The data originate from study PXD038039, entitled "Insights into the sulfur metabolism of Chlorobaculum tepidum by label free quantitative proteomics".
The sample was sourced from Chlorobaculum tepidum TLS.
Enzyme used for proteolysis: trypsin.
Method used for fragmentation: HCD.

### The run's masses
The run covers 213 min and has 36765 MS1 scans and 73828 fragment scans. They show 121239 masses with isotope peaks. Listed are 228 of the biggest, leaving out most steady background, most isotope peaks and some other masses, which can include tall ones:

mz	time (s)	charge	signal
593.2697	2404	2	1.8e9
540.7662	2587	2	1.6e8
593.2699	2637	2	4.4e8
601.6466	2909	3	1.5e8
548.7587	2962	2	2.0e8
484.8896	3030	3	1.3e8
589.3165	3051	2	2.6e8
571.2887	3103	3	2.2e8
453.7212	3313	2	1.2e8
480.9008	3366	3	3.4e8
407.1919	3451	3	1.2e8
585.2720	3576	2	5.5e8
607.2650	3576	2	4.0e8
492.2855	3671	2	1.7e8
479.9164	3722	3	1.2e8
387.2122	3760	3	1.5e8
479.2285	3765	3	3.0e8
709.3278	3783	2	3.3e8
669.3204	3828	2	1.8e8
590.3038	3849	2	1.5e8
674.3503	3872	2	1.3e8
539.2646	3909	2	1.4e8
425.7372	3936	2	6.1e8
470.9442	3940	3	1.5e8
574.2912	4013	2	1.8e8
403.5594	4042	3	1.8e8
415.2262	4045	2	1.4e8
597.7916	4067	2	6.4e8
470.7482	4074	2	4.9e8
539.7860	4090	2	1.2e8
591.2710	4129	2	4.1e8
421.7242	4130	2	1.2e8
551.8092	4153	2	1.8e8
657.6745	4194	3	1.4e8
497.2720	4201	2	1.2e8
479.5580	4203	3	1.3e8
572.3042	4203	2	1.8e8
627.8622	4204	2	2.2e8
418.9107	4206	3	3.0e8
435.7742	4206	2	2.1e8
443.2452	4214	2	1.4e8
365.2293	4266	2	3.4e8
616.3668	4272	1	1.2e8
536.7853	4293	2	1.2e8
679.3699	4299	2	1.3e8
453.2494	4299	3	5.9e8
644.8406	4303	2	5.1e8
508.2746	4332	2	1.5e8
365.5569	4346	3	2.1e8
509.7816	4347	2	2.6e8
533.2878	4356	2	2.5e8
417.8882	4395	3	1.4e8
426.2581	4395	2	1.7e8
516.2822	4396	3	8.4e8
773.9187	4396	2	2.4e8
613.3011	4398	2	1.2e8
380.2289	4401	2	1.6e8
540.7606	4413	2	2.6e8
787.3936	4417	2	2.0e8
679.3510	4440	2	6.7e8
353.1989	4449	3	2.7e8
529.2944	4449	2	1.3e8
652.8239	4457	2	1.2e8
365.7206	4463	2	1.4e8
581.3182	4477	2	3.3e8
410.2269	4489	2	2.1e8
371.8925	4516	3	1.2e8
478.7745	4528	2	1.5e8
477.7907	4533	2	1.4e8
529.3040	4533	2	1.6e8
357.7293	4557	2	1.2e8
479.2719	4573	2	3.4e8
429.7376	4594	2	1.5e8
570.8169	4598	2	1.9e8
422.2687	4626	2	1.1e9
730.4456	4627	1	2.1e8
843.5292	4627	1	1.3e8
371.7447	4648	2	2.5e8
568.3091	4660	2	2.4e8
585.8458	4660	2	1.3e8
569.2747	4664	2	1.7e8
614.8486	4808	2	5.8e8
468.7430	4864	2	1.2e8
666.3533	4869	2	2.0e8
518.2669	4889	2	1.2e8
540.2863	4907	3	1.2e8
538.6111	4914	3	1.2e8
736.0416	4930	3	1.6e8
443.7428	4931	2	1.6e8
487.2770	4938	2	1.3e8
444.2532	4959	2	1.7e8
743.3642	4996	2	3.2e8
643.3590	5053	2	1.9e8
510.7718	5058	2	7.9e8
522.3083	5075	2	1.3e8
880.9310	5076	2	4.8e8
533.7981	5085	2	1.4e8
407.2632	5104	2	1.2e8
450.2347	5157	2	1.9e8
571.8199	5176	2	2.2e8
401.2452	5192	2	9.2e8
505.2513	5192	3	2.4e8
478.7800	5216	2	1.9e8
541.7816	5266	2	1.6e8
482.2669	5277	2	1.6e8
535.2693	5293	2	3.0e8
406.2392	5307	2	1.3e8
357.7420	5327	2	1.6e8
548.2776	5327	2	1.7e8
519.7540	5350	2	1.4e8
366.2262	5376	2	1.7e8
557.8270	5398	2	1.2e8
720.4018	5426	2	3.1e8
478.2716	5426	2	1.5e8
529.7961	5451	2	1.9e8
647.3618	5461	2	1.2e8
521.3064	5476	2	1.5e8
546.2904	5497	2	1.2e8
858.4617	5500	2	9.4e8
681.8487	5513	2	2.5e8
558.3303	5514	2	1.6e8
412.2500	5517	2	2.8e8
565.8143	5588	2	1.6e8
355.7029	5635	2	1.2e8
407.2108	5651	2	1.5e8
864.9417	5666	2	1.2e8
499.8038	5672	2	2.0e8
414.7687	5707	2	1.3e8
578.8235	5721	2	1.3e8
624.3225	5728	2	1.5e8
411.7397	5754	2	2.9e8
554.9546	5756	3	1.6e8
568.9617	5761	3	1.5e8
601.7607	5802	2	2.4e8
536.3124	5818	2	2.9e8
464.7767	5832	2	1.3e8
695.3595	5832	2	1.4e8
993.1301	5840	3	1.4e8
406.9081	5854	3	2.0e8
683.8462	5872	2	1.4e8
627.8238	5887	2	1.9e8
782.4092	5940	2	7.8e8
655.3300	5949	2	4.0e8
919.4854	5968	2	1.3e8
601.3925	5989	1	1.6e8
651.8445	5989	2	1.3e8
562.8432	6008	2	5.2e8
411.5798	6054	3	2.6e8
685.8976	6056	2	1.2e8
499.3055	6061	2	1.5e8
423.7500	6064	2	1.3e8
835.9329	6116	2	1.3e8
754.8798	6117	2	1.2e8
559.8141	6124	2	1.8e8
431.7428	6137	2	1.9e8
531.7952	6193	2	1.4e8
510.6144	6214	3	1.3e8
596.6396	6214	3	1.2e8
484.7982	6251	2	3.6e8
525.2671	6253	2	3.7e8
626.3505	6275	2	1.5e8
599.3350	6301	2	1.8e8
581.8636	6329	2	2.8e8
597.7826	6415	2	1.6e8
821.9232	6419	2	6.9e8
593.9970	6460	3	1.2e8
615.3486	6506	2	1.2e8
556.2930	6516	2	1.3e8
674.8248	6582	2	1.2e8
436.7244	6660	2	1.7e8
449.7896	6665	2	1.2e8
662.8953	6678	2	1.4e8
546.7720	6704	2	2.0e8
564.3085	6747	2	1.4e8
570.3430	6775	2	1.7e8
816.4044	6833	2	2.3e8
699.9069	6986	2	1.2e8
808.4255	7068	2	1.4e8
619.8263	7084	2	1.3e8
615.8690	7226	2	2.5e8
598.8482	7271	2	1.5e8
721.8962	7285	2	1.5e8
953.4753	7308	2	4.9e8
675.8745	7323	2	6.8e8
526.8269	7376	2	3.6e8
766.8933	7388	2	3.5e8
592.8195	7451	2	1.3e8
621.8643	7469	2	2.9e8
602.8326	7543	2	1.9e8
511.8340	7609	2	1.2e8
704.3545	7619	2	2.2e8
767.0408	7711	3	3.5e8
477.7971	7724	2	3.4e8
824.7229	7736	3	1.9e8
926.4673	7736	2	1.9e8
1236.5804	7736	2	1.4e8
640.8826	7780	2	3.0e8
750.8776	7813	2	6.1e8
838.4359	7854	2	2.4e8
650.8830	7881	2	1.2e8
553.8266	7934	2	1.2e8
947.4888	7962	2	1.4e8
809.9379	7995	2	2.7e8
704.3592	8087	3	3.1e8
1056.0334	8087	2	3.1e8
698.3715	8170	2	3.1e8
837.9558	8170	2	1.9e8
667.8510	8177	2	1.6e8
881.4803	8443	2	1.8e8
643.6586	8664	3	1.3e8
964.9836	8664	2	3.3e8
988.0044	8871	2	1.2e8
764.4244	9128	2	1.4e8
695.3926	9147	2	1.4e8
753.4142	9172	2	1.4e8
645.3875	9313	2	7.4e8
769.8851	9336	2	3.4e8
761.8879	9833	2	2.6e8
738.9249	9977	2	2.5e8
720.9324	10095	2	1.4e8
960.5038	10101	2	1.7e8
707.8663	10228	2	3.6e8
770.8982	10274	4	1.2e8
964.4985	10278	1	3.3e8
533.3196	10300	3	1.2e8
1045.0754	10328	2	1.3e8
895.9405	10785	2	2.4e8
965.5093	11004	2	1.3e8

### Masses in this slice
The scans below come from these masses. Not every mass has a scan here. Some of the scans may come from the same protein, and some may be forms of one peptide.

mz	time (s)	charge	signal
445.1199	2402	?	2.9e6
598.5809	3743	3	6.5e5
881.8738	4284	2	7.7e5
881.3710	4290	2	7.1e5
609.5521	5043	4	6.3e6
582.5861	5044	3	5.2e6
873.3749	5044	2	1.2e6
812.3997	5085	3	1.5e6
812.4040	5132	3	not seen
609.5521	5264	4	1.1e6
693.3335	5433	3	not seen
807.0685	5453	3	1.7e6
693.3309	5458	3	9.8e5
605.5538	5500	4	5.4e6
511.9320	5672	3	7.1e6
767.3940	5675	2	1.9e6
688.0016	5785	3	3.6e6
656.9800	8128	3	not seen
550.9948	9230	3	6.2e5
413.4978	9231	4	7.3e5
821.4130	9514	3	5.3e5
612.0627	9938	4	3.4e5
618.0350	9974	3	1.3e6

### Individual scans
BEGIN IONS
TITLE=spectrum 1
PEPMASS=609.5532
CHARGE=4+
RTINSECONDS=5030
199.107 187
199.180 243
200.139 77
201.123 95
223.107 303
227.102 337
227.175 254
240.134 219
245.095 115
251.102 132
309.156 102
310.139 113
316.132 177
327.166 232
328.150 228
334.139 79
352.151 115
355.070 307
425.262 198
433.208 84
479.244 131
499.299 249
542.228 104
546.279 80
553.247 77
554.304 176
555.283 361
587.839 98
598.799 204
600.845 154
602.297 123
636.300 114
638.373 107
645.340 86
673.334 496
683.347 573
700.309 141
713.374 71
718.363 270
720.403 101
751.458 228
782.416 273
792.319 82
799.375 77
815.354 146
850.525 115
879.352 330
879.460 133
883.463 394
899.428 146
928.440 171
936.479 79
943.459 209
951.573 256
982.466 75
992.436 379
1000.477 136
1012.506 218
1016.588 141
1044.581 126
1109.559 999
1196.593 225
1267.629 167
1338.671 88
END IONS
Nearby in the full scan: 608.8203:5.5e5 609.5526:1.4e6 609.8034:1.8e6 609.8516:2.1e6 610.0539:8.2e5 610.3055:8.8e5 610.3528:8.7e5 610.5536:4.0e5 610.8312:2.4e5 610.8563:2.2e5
Fragment ions: 425.26 = y(3) +HIR, 554.30 = y(4) +E, 683.35 = y(5) +E, 782.42 = y(6) +V, 883.46 = y(7) +T, 1012.51 = y(8) +E, 1109.56 = y(9) +P, 555.28 = y(9)++, 1196.59 = y(10) +S, 598.80 = y(10)++, 1267.63 = y(11) +A, 1338.67 = y(12) +A, 718.36 = y(13)++ +P, 479.24 = y(13)+++, 602.30 = b(6), 673.33 = b(7) +A, 899.43 = b(9) +PE, 1000.48 = b(10) +T, 546.28 = y(9)-H2O++, 936.48 = b(10)-CH4SO, 982.47 = b(10)-H2O, 645.34 = a(7), 199.11 = TP internal, 200.14 = AK internal, 201.12 = TV internal, 227.10 = PE internal, 240.13 = PAA internal, 245.10 = PM[Oxidation] internal, 310.14 = PET-H2O internal, 316.13 = PM[Oxidation]A internal, 327.17 = PAAS internal, 328.15 = PET internal, 542.23 = PM[Oxidation]APE internal
Proposed peptides: {"ASAKPM[Oxidation]APETPAASPETVEEHIR": 0.99}
From: DUF2934 domain-containing protein (CT1201, Q8KD53)

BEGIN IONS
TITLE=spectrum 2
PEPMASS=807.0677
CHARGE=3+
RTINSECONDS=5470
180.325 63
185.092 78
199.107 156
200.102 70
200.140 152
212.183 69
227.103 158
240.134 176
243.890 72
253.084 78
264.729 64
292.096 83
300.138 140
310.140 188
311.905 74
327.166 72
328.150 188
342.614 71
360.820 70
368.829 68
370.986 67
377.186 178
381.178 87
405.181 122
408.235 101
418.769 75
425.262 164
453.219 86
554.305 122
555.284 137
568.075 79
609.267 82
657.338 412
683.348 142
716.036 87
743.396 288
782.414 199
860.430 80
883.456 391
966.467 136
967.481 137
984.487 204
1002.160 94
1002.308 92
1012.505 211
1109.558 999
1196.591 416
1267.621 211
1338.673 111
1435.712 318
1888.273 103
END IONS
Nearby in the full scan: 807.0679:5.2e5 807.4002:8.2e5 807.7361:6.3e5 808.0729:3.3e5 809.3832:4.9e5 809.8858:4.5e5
Against scan 1, this peptide measures about 16.00 Da lighter. The peaks in common include scan 1's y(6), y(7), y(8), y(9), y(9)++, y(10), y(11) and y(12). Shifted by that mass: scan 1's b(7) to 657.34, b(10) to 984.49.
Fragment ions: 425.26 = y(3) +HIR, 554.31 = y(4) +E, 683.35 = y(5) +E, 782.41 = y(6) +V, 883.46 = y(7) +T, 1012.51 = y(8) +E, 1109.56 = y(9) +P, 555.28 = y(9)++, 1196.59 = y(10) +S, 1267.62 = y(11) +A, 1338.67 = y(12) +A, 1435.71 = y(13) +P, 657.34 = b(7), 984.49 = b(10) +PET, 408.24 = y(3)-NH3, 966.47 = b(10)-H2O, 185.09 = SP internal, 199.11 = TP internal, 200.14 = AK internal, 227.10 = PE internal, 240.13 = PAA internal, 300.14 = PMA internal, 310.14 = PET-H2O internal, 327.17 = PAAS internal, 328.15 = PET internal
Proposed peptides: {"ASAKPMAPETPAASPETVEEHIR": 0.99}
From: DUF2934 domain-containing protein (CT1201, Q8KD53)

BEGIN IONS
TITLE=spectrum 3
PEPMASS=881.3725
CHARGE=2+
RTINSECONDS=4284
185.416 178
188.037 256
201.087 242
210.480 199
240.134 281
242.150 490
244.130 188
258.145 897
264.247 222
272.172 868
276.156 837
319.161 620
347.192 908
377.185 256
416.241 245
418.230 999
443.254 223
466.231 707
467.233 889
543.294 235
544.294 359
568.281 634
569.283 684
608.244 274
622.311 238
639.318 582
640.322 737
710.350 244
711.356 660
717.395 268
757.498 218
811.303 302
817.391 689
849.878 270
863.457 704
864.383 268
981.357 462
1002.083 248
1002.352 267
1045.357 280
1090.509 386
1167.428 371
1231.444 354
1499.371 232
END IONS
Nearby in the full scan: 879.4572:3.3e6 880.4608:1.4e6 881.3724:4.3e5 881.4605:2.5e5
Fragment ions: 276.16 = y(2) +EK, 347.19 = y(3) +A, 418.23 = y(4) +A, 717.40 = y(6) +WI, 1090.51 = y(9) +EED, 1045.36 = b(10), 1231.44 = b(11) +W, 258.15 = y(2)-H2O, 608.24 = b(7)-CH4SO, 981.36 = b(10)-CH4SO
Proposed peptides: {"GM[Oxidation]TDGGHEEDWIAAEK": 0.90}
From: DUF2934 domain-containing protein (CT1201, Q8KD53)

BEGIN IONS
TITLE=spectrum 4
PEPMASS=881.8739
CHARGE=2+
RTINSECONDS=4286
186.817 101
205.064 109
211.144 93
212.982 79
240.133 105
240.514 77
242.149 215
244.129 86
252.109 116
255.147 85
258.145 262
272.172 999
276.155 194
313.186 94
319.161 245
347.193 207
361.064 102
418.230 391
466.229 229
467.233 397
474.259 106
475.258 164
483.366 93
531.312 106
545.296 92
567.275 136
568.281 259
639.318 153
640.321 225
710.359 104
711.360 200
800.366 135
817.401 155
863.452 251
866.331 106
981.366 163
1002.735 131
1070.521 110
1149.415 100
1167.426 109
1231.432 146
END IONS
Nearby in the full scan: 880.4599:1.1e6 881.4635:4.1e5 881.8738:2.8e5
Fragment ions: 276.16 = y(2) +EK, 347.19 = y(3) +A, 418.23 = y(4) +A, 531.31 = y(5) +I, 205.06 = b(2) +GM[Oxidation], 1231.43 = b(11), 258.15 = y(2)-H2O, 866.33 = b(9)-CH4SO, 1167.43 = b(11)-CH4SO
Proposed peptides: {"GM[Oxidation]TDGGHEEDWIAAEK picked at isotope +1": 0.85}
From: DUF2934 domain-containing protein (CT1201, Q8KD53)

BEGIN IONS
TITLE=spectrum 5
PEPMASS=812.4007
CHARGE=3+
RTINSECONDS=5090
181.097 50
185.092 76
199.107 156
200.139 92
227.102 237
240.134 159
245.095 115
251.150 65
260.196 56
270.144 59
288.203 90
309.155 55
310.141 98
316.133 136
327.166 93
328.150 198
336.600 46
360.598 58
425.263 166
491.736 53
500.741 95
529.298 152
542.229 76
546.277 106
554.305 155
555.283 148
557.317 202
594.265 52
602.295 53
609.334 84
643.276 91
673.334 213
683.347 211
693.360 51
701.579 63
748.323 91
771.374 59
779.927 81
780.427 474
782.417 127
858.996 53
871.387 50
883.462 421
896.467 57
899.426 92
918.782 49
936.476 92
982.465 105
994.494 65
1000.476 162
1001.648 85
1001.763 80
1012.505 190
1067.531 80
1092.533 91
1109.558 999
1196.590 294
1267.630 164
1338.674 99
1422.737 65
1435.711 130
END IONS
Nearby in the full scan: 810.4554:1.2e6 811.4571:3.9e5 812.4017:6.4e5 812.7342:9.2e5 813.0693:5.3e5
Same neutral mass as scan 1, in a different charge state. The peaks in common include scan 1's y(6), y(7), y(8), y(9), y(9)++, y(10), y(11) and y(12).
Fragment ions: 288.20 = y(2) +IR, 425.26 = y(3) +H, 554.31 = y(4) +E, 683.35 = y(5) +E, 782.42 = y(6) +V, 883.46 = y(7) +T, 1012.51 = y(8) +E, 1109.56 = y(9) +P, 555.28 = y(9)++, 1196.59 = y(10) +S, 1267.63 = y(11) +A, 1338.67 = y(12) +A, 1435.71 = y(13) +P, 602.30 = b(6), 673.33 = b(7) +A, 899.43 = b(9) +PE, 1000.48 = b(10) +T, 500.74 = b(10)++, 994.49 = y(8)-H2O, 1092.53 = y(9)-NH3, 546.28 = y(9)-H2O++, 609.33 = b(7)-CH4SO, 936.48 = b(10)-CH4SO, 982.47 = b(10)-H2O, 491.74 = b(10)-H2O++, 181.10 = TP-H2O internal, 185.09 = SP internal, 199.11 = TP internal, 200.14 = AK internal, 227.10 = PE internal, 240.13 = PAA internal, 245.10 = PM[Oxidation] internal, 251.15 = HI internal, 270.14 = TPA internal, 310.14 = PET-H2O internal, 316.13 = PM[Oxidation]A internal, 327.17 = PAAS internal, 328.15 = PET internal, 542.23 = PM[Oxidation]APE internal, 643.28 = PM[Oxidation]APET internal
Proposed peptides: {"ASAKPM[Oxidation]APETPAASPETVEEHIR": 0.99}
From: DUF2934 domain-containing protein (CT1201, Q8KD53)

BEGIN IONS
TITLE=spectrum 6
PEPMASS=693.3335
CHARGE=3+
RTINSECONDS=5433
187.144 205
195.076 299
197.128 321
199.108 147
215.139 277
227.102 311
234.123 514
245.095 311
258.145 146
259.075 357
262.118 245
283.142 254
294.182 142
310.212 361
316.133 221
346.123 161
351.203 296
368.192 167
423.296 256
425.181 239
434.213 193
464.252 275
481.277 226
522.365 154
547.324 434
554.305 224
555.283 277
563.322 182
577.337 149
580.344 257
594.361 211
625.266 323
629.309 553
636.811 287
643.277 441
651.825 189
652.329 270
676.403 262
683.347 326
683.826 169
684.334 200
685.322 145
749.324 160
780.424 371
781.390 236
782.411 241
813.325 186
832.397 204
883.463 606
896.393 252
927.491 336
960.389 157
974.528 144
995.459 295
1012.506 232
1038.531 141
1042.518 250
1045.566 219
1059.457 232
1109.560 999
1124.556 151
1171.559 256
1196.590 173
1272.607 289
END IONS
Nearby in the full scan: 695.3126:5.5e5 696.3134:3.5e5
Compared with scan 5, this peptide measures about 357.20 Da lighter. Shared peaks include that scan's y(4), y(5), y(6), y(7), y(8), y(9), y(9)++ and y(10). Shifted by that mass: that scan's b(6) to 245.10 (b(2) here), b(7) to 316.13 (b(3) here), b(10) to 643.28 (b(6) here).
Fragment ions: 554.31 = y(4), 683.35 = y(5) +E, 782.41 = y(6) +V, 883.46 = y(7) +T, 1012.51 = y(8) +E, 1109.56 = y(9) +P, 555.28 = y(9)++, 1196.59 = y(10) +S, 245.10 = b(2) +PM[Oxidation], 316.13 = b(3) +A, 643.28 = b(6) +PET, 625.27 = b(6)-H2O
Proposed peptides: {"PM[Oxidation]APETPAASPETVEEHIR": 0.98}
From: DUF2934 domain-containing protein (CT1201, Q8KD53)

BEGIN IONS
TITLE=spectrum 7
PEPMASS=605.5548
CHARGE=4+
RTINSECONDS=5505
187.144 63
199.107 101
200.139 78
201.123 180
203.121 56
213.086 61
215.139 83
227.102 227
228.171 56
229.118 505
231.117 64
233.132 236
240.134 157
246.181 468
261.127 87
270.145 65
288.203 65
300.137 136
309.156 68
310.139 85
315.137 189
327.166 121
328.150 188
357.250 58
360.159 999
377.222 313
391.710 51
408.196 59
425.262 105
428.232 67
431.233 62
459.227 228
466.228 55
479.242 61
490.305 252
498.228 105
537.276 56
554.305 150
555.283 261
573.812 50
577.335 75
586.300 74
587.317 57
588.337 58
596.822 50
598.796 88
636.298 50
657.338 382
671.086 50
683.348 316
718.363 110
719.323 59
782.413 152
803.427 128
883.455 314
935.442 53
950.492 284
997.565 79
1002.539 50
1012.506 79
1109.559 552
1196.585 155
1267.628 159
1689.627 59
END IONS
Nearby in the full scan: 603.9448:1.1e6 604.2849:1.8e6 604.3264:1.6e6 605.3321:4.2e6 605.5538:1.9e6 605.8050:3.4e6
Same neutral mass as scan 2, in a different charge state. The peaks in common include scan 2's y(5), y(6), y(7), y(8), y(9), y(9)++, y(10) and y(11).
Fragment ions: 288.20 = y(2) +IR, 425.26 = y(3) +H, 554.31 = y(4) +E, 683.35 = y(5) +E, 782.41 = y(6) +V, 391.71 = y(6)++, 883.46 = y(7) +T, 1012.51 = y(8) +E, 1109.56 = y(9) +P, 555.28 = y(9)++, 1196.59 = y(10) +S, 598.80 = y(10)++, 1267.63 = y(11) +A, 718.36 = y(13)++ +PA, 479.24 = y(13)+++, 586.30 = b(6), 657.34 = b(7) +A, 537.28 = y(4)-NH3, 240.13 = PAA internal, 270.15 = TPA internal, 300.14 = PMA internal, 310.14 = PET-H2O internal, 327.17 = PAAS internal, 328.15 = PET internal, 428.23 = AKPM internal
Proposed peptides: {"ASAKPMAPETPAASPETVEEHIR": 0.99}
From: DUF2934 domain-containing protein (CT1201, Q8KD53)
Likely co-fragmented peptide: M[Oxidation]IFSQGSSPLK, charge 2, m/z 605.81; its peaks: 261.13 = b(2), 357.25 = y(3), 408.20 = b(3), 588.34 = y(6), 803.43 = y(8), 950.49 = y(9)

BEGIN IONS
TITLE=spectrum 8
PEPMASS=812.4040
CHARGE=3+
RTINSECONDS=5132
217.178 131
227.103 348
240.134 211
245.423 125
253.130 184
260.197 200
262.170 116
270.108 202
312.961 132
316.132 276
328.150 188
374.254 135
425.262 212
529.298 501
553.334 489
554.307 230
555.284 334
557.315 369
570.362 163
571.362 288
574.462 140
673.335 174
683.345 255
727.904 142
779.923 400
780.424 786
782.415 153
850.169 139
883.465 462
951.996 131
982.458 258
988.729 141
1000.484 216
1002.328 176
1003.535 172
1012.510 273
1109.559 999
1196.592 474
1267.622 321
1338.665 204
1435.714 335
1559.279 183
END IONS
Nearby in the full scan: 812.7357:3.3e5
Same neutral mass as scan 1, in a different charge state, but 2 min later. The peaks in common include that scan's y(6), y(7), y(8), y(9), y(9)++, y(10), y(11) and y(12).
Fragment ions: 425.26 = y(3) +HIR, 554.31 = y(4) +E, 683.35 = y(5) +E, 782.42 = y(6) +V, 883.47 = y(7) +T, 1012.51 = y(8) +E, 1109.56 = y(9) +P, 555.28 = y(9)++, 1196.59 = y(10) +S, 1267.62 = y(11) +A, 1338.67 = y(12) +A, 1435.71 = y(13) +P, 673.34 = b(7), 1000.48 = b(10) +PET, 982.46 = b(10)-H2O, 227.10 = PE internal, 240.13 = PAA internal, 316.13 = PM[Oxidation]A internal, 328.15 = PET internal
Proposed peptides: {"ASAKPM[Oxidation]APETPAASPETVEEHIR": 0.99}
From: DUF2934 domain-containing protein (CT1201, Q8KD53)

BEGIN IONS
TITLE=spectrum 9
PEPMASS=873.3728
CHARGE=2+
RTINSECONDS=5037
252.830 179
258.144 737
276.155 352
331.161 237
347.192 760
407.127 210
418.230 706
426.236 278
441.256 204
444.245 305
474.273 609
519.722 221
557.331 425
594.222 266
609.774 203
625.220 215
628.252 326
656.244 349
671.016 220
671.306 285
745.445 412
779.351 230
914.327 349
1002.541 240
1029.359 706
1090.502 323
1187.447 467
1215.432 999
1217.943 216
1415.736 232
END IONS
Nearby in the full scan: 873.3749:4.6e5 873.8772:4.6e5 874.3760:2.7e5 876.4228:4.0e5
Relative to scan 3, this peptide measures about 16.00 Da lighter. Recurring here: that scan's y(2), y(3), y(4) and y(9). Shifted by that mass: that scan's b(10) to 1029.36, b(11) to 1215.43.
Fragment ions: 276.16 = y(2) +EK, 347.19 = y(3) +A, 418.23 = y(4) +A, 1090.50 = y(9), 671.31 = y(12)++ +GGH, 779.35 = y(14)++ +TD, 656.24 = b(7), 914.33 = b(9) +EE, 1029.36 = b(10) +D, 1215.43 = b(11) +W, 258.14 = y(2)-H2O, 628.25 = a(7), 1187.45 = a(11)
Proposed peptides: {"GMTDGGHEEDWIAAEK": 0.99}
From: DUF2934 domain-containing protein (CT1201, Q8KD53)

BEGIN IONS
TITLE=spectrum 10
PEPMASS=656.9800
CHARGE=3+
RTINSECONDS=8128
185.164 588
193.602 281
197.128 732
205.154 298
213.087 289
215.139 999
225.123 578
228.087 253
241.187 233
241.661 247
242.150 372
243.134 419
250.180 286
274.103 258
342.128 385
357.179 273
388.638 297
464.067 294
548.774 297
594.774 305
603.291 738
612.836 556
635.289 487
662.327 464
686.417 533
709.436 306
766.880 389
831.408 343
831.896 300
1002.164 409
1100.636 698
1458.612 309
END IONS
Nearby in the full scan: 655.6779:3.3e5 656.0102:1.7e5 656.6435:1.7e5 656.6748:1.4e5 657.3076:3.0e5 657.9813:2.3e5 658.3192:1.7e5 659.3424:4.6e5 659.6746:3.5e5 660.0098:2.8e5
Fragment ions: no ion series assigned
Proposed peptides: no reliable match

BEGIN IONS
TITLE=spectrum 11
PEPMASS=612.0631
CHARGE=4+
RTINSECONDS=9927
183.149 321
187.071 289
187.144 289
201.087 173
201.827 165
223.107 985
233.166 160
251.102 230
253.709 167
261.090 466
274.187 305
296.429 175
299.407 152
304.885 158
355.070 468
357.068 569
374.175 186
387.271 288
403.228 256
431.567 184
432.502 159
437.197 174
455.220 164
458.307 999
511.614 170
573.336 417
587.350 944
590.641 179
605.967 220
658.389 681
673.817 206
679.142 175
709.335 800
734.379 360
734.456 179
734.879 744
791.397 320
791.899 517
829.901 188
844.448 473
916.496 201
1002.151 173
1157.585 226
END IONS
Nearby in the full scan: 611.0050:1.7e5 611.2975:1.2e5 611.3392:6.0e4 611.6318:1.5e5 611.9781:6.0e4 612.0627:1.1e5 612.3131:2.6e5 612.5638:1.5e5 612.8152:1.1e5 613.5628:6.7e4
Fragment ions: 274.19 = y(2) +VR, 387.27 = y(3) +L, 458.31 = y(4) +A, 587.35 = y(5) +E, 658.39 = y(6) +A, 844.45 = y(8) +GE, 1157.59 = y(21)++, 261.09 = b(2) +ME, 374.18 = b(3) +I, 673.82 = b(11)++, 709.34 = b(12)++ +A, 829.90 = b(15)++ +IAG
Proposed peptides: {"MEIDKDRTDLEAIAGEAEALVR": 0.99}
From: Pantothenate synthetase (panC, Q8KBY5)

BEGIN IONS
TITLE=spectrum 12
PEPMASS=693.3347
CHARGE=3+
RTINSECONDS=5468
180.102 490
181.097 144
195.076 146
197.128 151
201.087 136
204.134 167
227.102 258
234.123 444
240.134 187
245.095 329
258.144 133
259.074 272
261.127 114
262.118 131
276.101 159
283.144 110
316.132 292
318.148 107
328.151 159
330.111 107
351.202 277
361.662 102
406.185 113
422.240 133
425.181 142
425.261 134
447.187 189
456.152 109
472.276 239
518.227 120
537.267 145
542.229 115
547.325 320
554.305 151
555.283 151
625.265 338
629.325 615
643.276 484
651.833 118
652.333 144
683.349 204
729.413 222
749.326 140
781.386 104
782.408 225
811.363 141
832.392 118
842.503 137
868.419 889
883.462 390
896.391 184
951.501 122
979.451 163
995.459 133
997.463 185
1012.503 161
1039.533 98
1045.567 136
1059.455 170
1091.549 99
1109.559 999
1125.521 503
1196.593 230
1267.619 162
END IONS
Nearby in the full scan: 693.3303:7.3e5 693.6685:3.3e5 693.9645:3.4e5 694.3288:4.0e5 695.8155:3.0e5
The same precursor as scan 6. Shared peaks include that scan's y(4), y(5), y(6), y(7), y(8), y(9), y(9)++ and y(10).
Fragment ions: 425.26 = y(3) +HIR, 554.31 = y(4) +E, 683.35 = y(5) +E, 782.41 = y(6) +V, 883.46 = y(7) +T, 1012.50 = y(8) +E, 1109.56 = y(9) +P, 555.28 = y(9)++, 1196.59 = y(10) +S, 1267.62 = y(11) +A, 245.10 = b(2) +PM[Oxidation], 316.13 = b(3) +A, 542.23 = b(5) +PE, 643.28 = b(6) +T, 811.36 = b(8) +PA, 1091.55 = y(9)-H2O, 181.10 = b(2)-CH4SO, 625.27 = b(6)-H2O, 240.13 = PAA internal, 328.15 = PET internal
Proposed peptides: {"PM[Oxidation]APETPAASPETVEEHIR": 0.98}
From: DUF2934 domain-containing protein (CT1201, Q8KD53)

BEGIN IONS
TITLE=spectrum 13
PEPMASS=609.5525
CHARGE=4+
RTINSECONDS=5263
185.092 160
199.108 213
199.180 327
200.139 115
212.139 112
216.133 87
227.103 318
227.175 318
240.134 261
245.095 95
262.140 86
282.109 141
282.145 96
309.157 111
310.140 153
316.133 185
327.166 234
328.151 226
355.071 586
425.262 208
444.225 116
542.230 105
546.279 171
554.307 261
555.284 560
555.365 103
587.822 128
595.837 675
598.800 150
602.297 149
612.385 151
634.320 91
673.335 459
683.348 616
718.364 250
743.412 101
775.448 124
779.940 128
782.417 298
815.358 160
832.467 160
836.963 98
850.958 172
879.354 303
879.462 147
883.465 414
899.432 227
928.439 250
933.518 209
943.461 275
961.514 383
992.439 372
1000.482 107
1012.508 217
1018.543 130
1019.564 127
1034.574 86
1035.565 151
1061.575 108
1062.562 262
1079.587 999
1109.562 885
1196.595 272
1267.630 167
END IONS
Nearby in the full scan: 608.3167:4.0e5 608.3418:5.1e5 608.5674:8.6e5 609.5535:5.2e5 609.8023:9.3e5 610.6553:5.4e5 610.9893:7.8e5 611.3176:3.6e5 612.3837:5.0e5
The same neutral mass as scan 5, in a different charge state, but 3 min later. Recurring here: scan 5's y(5), y(6), y(7), y(8), y(9), y(9)++, y(10) and y(11).
Fragment ions: 425.26 = y(3) +HIR, 554.31 = y(4) +E, 683.35 = y(5) +E, 782.42 = y(6) +V, 883.47 = y(7) +T, 1012.51 = y(8) +E, 1109.56 = y(9) +P, 555.28 = y(9)++, 1196.60 = y(10) +S, 598.80 = y(10)++, 1267.63 = y(11) +A, 634.32 = y(11)++, 718.36 = y(13)++ +PA, 602.30 = b(6), 673.34 = b(7) +A, 899.43 = b(9) +PE, 1000.48 = b(10) +T, 546.28 = y(9)-H2O++, 240.13 = PAA internal, 310.14 = PET-H2O internal, 316.13 = PM[Oxidation]A internal, 327.17 = PAAS internal, 328.15 = PET internal, 444.23 = AKPM[Oxidation] internal, 542.23 = PM[Oxidation]APE internal
Proposed peptides: {"ASAKPM[Oxidation]APETPAASPETVEEHIR": 0.99}
From: DUF2934 domain-containing protein (CT1201, Q8KD53)

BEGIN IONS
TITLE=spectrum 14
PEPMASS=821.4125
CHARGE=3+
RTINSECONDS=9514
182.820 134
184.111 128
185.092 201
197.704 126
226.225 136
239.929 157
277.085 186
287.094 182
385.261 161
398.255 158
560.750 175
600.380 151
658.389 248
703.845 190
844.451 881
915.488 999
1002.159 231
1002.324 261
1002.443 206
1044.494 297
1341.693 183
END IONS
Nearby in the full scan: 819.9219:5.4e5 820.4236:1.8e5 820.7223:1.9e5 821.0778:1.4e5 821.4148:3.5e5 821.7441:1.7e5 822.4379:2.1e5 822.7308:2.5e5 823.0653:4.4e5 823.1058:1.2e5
Fragment ions: 658.39 = y(6), 844.45 = y(8) +GE, 915.49 = y(9) +A, 277.09 = b(2) +M[Oxidation]E, 560.75 = b(9)++
Proposed peptides: {"M[Oxidation]EIDKDRTDLEAIAGEAEALVR picked at isotope +1": 0.60}
From: Pantothenate synthetase (panC, Q8KBY5), if the peptide is right

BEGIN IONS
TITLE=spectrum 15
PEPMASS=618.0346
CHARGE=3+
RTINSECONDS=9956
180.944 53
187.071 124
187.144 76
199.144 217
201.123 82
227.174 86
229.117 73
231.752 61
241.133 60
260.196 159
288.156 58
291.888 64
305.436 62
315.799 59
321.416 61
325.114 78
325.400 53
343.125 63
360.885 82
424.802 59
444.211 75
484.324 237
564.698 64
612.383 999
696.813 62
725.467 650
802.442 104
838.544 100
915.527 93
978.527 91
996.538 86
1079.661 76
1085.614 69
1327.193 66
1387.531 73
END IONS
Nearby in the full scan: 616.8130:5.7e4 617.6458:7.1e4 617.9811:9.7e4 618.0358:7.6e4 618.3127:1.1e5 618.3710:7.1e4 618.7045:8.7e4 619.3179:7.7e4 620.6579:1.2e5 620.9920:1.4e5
Fragment ions: 484.32 = y(4), 612.38 = y(6) +GA, 725.47 = y(7) +L, 838.54 = y(8) +I, 199.14 = b(2) +VV, 1079.66 = y(11)-H2O, 996.54 = b(10)-H2O, 201.12 = VT internal, 227.17 = IL internal, 229.12 = DL internal, 444.21 = TDLN internal
Proposed peptides: {"VVTDLNIGTTILGAPIVR": 0.90}
From: Pantothenate synthetase (panC, Q8KBY5)

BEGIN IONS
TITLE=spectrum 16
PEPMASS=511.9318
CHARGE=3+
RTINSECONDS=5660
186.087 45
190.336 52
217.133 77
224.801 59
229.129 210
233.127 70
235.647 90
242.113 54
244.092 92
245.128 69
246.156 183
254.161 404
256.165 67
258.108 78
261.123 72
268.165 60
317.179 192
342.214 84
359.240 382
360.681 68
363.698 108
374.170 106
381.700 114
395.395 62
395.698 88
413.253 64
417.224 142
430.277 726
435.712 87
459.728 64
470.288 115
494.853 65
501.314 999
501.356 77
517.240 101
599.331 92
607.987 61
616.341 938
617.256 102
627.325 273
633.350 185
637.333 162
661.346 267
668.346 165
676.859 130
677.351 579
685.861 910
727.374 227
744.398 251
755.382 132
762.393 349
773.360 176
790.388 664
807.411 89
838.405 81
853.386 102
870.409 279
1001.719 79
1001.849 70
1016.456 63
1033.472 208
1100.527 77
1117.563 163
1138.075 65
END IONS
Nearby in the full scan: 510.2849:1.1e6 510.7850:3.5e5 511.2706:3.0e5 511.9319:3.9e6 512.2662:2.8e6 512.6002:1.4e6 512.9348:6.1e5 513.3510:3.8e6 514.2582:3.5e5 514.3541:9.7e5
Fragment ions: 246.16 = y(2) +AR, 359.24 = y(3) +L, 430.28 = y(4) +A, 501.31 = y(5) +A, 616.34 = y(6) +D, 744.40 = y(7) +Q, 1117.56 = y(10) +PFE, 637.33 = y(11)++ +R, 685.86 = y(12)++ +P, 261.12 = b(2) +YP, 417.22 = b(3) +R, 661.35 = b(5) +PF, 790.39 = b(6) +E, 395.70 = b(6)++, 459.73 = b(7)++ +Q, 1033.47 = b(8) +D, 517.24 = b(8)++, 229.13 = y(2)-NH3, 342.21 = y(3)-NH3, 413.25 = y(4)-NH3, 727.37 = y(7)-NH3, 363.70 = y(7)-H2O++, 1100.53 = y(10)-NH3, 676.86 = y(12)-H2O++, 677.35 = y(12)-NH3++, 773.36 = b(6)-NH3, 1016.46 = b(8)-NH3, 233.13 = a(2), 633.35 = a(5), 762.39 = a(6), 217.13 = PF-CO internal, 244.09 = QD internal, 245.13 = PF internal, 254.16 = PR internal, 256.17 = AAL internal, 258.11 = EQ internal, 374.17 = PFE internal, 617.26 = PFEQD internal, 627.33 = PRPFE internal, 755.38 = PRPFEQ internal
Proposed peptides: {"YPRPFEQDAALAR": 0.99}
From: Pantothenate synthetase (panC, Q8KBY5)

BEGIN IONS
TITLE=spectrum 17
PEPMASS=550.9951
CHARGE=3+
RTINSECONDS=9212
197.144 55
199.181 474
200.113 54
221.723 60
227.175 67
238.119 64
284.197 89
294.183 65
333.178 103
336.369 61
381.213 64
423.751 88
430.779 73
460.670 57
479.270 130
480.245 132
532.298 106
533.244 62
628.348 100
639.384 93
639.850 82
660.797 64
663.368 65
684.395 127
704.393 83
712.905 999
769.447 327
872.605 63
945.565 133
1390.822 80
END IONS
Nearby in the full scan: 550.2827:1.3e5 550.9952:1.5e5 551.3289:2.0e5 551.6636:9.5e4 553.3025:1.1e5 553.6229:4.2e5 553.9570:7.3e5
Fragment ions: 333.18 = y(3) +GEK, 480.25 = y(4) +F, 684.40 = y(12)++, 712.91 = y(13)++ +G, 769.45 = y(14)++ +L, 227.18 = b(2) +LL, 284.20 = b(3) +G, 704.39 = y(13)-NH3++, 199.18 = a(2)
Proposed peptides: {"LLGITRPHLAVFGEK": 0.90}
From: Pantothenate synthetase (panC, Q8KBY5)

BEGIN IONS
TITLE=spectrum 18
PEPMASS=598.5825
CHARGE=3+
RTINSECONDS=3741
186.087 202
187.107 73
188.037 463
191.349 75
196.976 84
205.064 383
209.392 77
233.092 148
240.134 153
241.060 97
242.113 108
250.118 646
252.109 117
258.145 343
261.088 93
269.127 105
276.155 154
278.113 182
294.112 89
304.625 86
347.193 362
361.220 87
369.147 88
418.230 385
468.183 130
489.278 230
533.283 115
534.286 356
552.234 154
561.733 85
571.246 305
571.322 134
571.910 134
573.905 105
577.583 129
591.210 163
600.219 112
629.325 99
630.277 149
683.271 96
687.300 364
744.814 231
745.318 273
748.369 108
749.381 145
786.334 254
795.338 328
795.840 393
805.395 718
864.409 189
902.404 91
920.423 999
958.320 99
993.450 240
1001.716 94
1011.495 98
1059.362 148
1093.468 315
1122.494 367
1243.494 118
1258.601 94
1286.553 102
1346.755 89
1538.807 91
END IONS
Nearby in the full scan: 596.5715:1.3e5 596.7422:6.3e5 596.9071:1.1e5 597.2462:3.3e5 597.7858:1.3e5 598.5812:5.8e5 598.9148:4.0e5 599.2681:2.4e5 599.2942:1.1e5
Against scan 3, the neutral mass is about 32.00 Da heavier. The peaks in common include scan 3's y(2), y(3) and y(4). Moved by the same mass: that scan's y(6) to 749.38, y(9) to 1122.49.
Fragment ions: 276.16 = y(2) +EK, 347.19 = y(3) +A, 418.23 = y(4) +A, 749.38 = y(6) +W[Dioxidation]I, 864.41 = y(7) +D, 993.45 = y(8) +E, 1122.49 = y(9) +E, 630.28 = y(10)++ +H, 687.30 = y(12)++ +GG, 744.81 = y(13)++ +D, 795.34 = y(14)++ +T, 205.06 = b(2) +GM[Oxidation], 258.15 = y(2)-H2O, 786.33 = y(14)-H2O++, 242.11 = b(3)-CH4SO, 278.11 = a(3), 252.11 = GGH internal, 745.32 = y(13)++ isotope, 795.84 = y(14)++ isotope
Proposed peptides: {"GM[Oxidation]TDGGHEEDW[Dioxidation]IAAEK": 0.90}
From: DUF2934 domain-containing protein (CT1201, Q8KD53)

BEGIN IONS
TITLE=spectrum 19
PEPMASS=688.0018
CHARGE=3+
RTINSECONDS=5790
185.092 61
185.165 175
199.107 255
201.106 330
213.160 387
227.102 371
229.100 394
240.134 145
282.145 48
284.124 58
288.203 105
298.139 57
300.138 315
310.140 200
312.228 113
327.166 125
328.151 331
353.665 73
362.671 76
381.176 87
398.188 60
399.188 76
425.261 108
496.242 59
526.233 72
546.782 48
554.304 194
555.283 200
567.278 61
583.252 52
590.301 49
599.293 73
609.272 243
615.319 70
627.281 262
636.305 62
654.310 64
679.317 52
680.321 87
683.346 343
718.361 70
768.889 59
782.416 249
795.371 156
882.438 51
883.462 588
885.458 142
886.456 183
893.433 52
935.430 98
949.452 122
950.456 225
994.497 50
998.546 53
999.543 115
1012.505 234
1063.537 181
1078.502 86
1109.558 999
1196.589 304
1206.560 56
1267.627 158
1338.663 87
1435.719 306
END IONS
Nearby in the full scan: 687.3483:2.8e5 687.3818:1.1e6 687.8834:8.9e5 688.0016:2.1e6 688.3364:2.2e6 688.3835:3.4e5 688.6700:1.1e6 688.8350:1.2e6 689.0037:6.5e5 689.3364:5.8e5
Against scan 6, this peptide measures about 16.00 Da lighter. The peaks in common include that scan's y(4), y(5), y(6), y(7), y(8), y(9), y(9)++ and y(10). Moved by the same mass: that scan's b(2) to 229.10, b(3) to 300.14, b(6) to 627.28.
Fragment ions: 288.20 = y(2) +IR, 425.26 = y(3) +H, 554.30 = y(4) +E, 683.35 = y(5) +E, 782.42 = y(6) +V, 883.46 = y(7) +T, 1012.51 = y(8) +E, 1109.56 = y(9) +P, 555.28 = y(9)++, 1196.59 = y(10) +S, 1267.63 = y(11) +A, 1338.66 = y(12) +A, 1435.72 = y(13) +P, 718.36 = y(13)++, 768.89 = y(14)++ +T, 229.10 = b(2) +PM, 300.14 = b(3) +A, 526.23 = b(5) +PE, 627.28 = b(6) +T, 795.37 = b(8) +PA, 994.50 = y(8)-H2O, 609.27 = b(6)-H2O, 935.43 = b(10)-H2O, 201.11 = a(2), 185.09 = SP internal, 199.11 = TP internal, 227.10 = PE internal, 240.13 = PAA internal, 298.14 = APE internal, 310.14 = PET-H2O internal, 327.17 = PAAS internal, 328.15 = PET internal, 399.19 = APET internal, 496.24 = PETPA internal, 567.28 = PETPAA internal
Proposed peptides: {"PMAPETPAASPETVEEHIR": 0.99}
From: DUF2934 domain-containing protein (CT1201, Q8KD53)

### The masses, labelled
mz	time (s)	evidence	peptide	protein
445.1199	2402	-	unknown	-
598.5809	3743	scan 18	GM[Oxidation]TDGGHEEDW[Dioxidation]IAAEK	DUF2934 domain-containing protein (Q8KD53)
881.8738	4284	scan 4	GM[Oxidation]TDGGHEEDWIAAEK picked at isotope +1	DUF2934 domain-containing protein (Q8KD53)
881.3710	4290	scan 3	GM[Oxidation]TDGGHEEDWIAAEK	DUF2934 domain-containing protein (Q8KD53)
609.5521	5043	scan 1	ASAKPM[Oxidation]APETPAASPETVEEHIR	DUF2934 domain-containing protein (Q8KD53)
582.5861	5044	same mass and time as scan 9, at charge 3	GMTDGGHEEDWIAAEK	DUF2934 domain-containing protein (Q8KD53)
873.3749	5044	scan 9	GMTDGGHEEDWIAAEK	DUF2934 domain-containing protein (Q8KD53)
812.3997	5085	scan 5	ASAKPM[Oxidation]APETPAASPETVEEHIR	DUF2934 domain-containing protein (Q8KD53)
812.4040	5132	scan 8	ASAKPM[Oxidation]APETPAASPETVEEHIR	DUF2934 domain-containing protein (Q8KD53)
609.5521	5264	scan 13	ASAKPM[Oxidation]APETPAASPETVEEHIR	DUF2934 domain-containing protein (Q8KD53)
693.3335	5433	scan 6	PM[Oxidation]APETPAASPETVEEHIR	DUF2934 domain-containing protein (Q8KD53)
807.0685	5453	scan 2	ASAKPMAPETPAASPETVEEHIR	DUF2934 domain-containing protein (Q8KD53)
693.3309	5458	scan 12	PM[Oxidation]APETPAASPETVEEHIR	DUF2934 domain-containing protein (Q8KD53)
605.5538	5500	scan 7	ASAKPMAPETPAASPETVEEHIR	DUF2934 domain-containing protein (Q8KD53)
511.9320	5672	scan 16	YPRPFEQDAALAR	panC
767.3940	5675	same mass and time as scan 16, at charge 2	YPRPFEQDAALAR	panC
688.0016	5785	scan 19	PMAPETPAASPETVEEHIR	DUF2934 domain-containing protein (Q8KD53)
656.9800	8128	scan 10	unknown	-
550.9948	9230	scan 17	LLGITRPHLAVFGEK	panC
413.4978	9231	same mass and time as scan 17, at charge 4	LLGITRPHLAVFGEK	panC
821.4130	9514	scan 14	M[Oxidation]EIDKDRTDLEAIAGEAEALVR picked at isotope +1 (uncertain)	panC, if the peptide is right
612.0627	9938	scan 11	MEIDKDRTDLEAIAGEAEALVR	panC
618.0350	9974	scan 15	VVTDLNIGTTILGAPIVR	panC

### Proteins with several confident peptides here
- Scans 1, 2, 3, 4, 5, 6, 7, 8, 9, 12, 13, 18 and 19: 3 peptides of DUF2934 domain-containing protein (CT1201, Q8KD53). These scans cover residues 59-81 and 92-107 of its 111 residues.
- Scans 11, 15, 16 and 17: 4 peptides of Pantothenate synthetase (panC, Q8KBY5). These scans cover residues 71-83, 135-149, 160-177 and 211-232 of its 284 residues. Scan 14 may belong here too.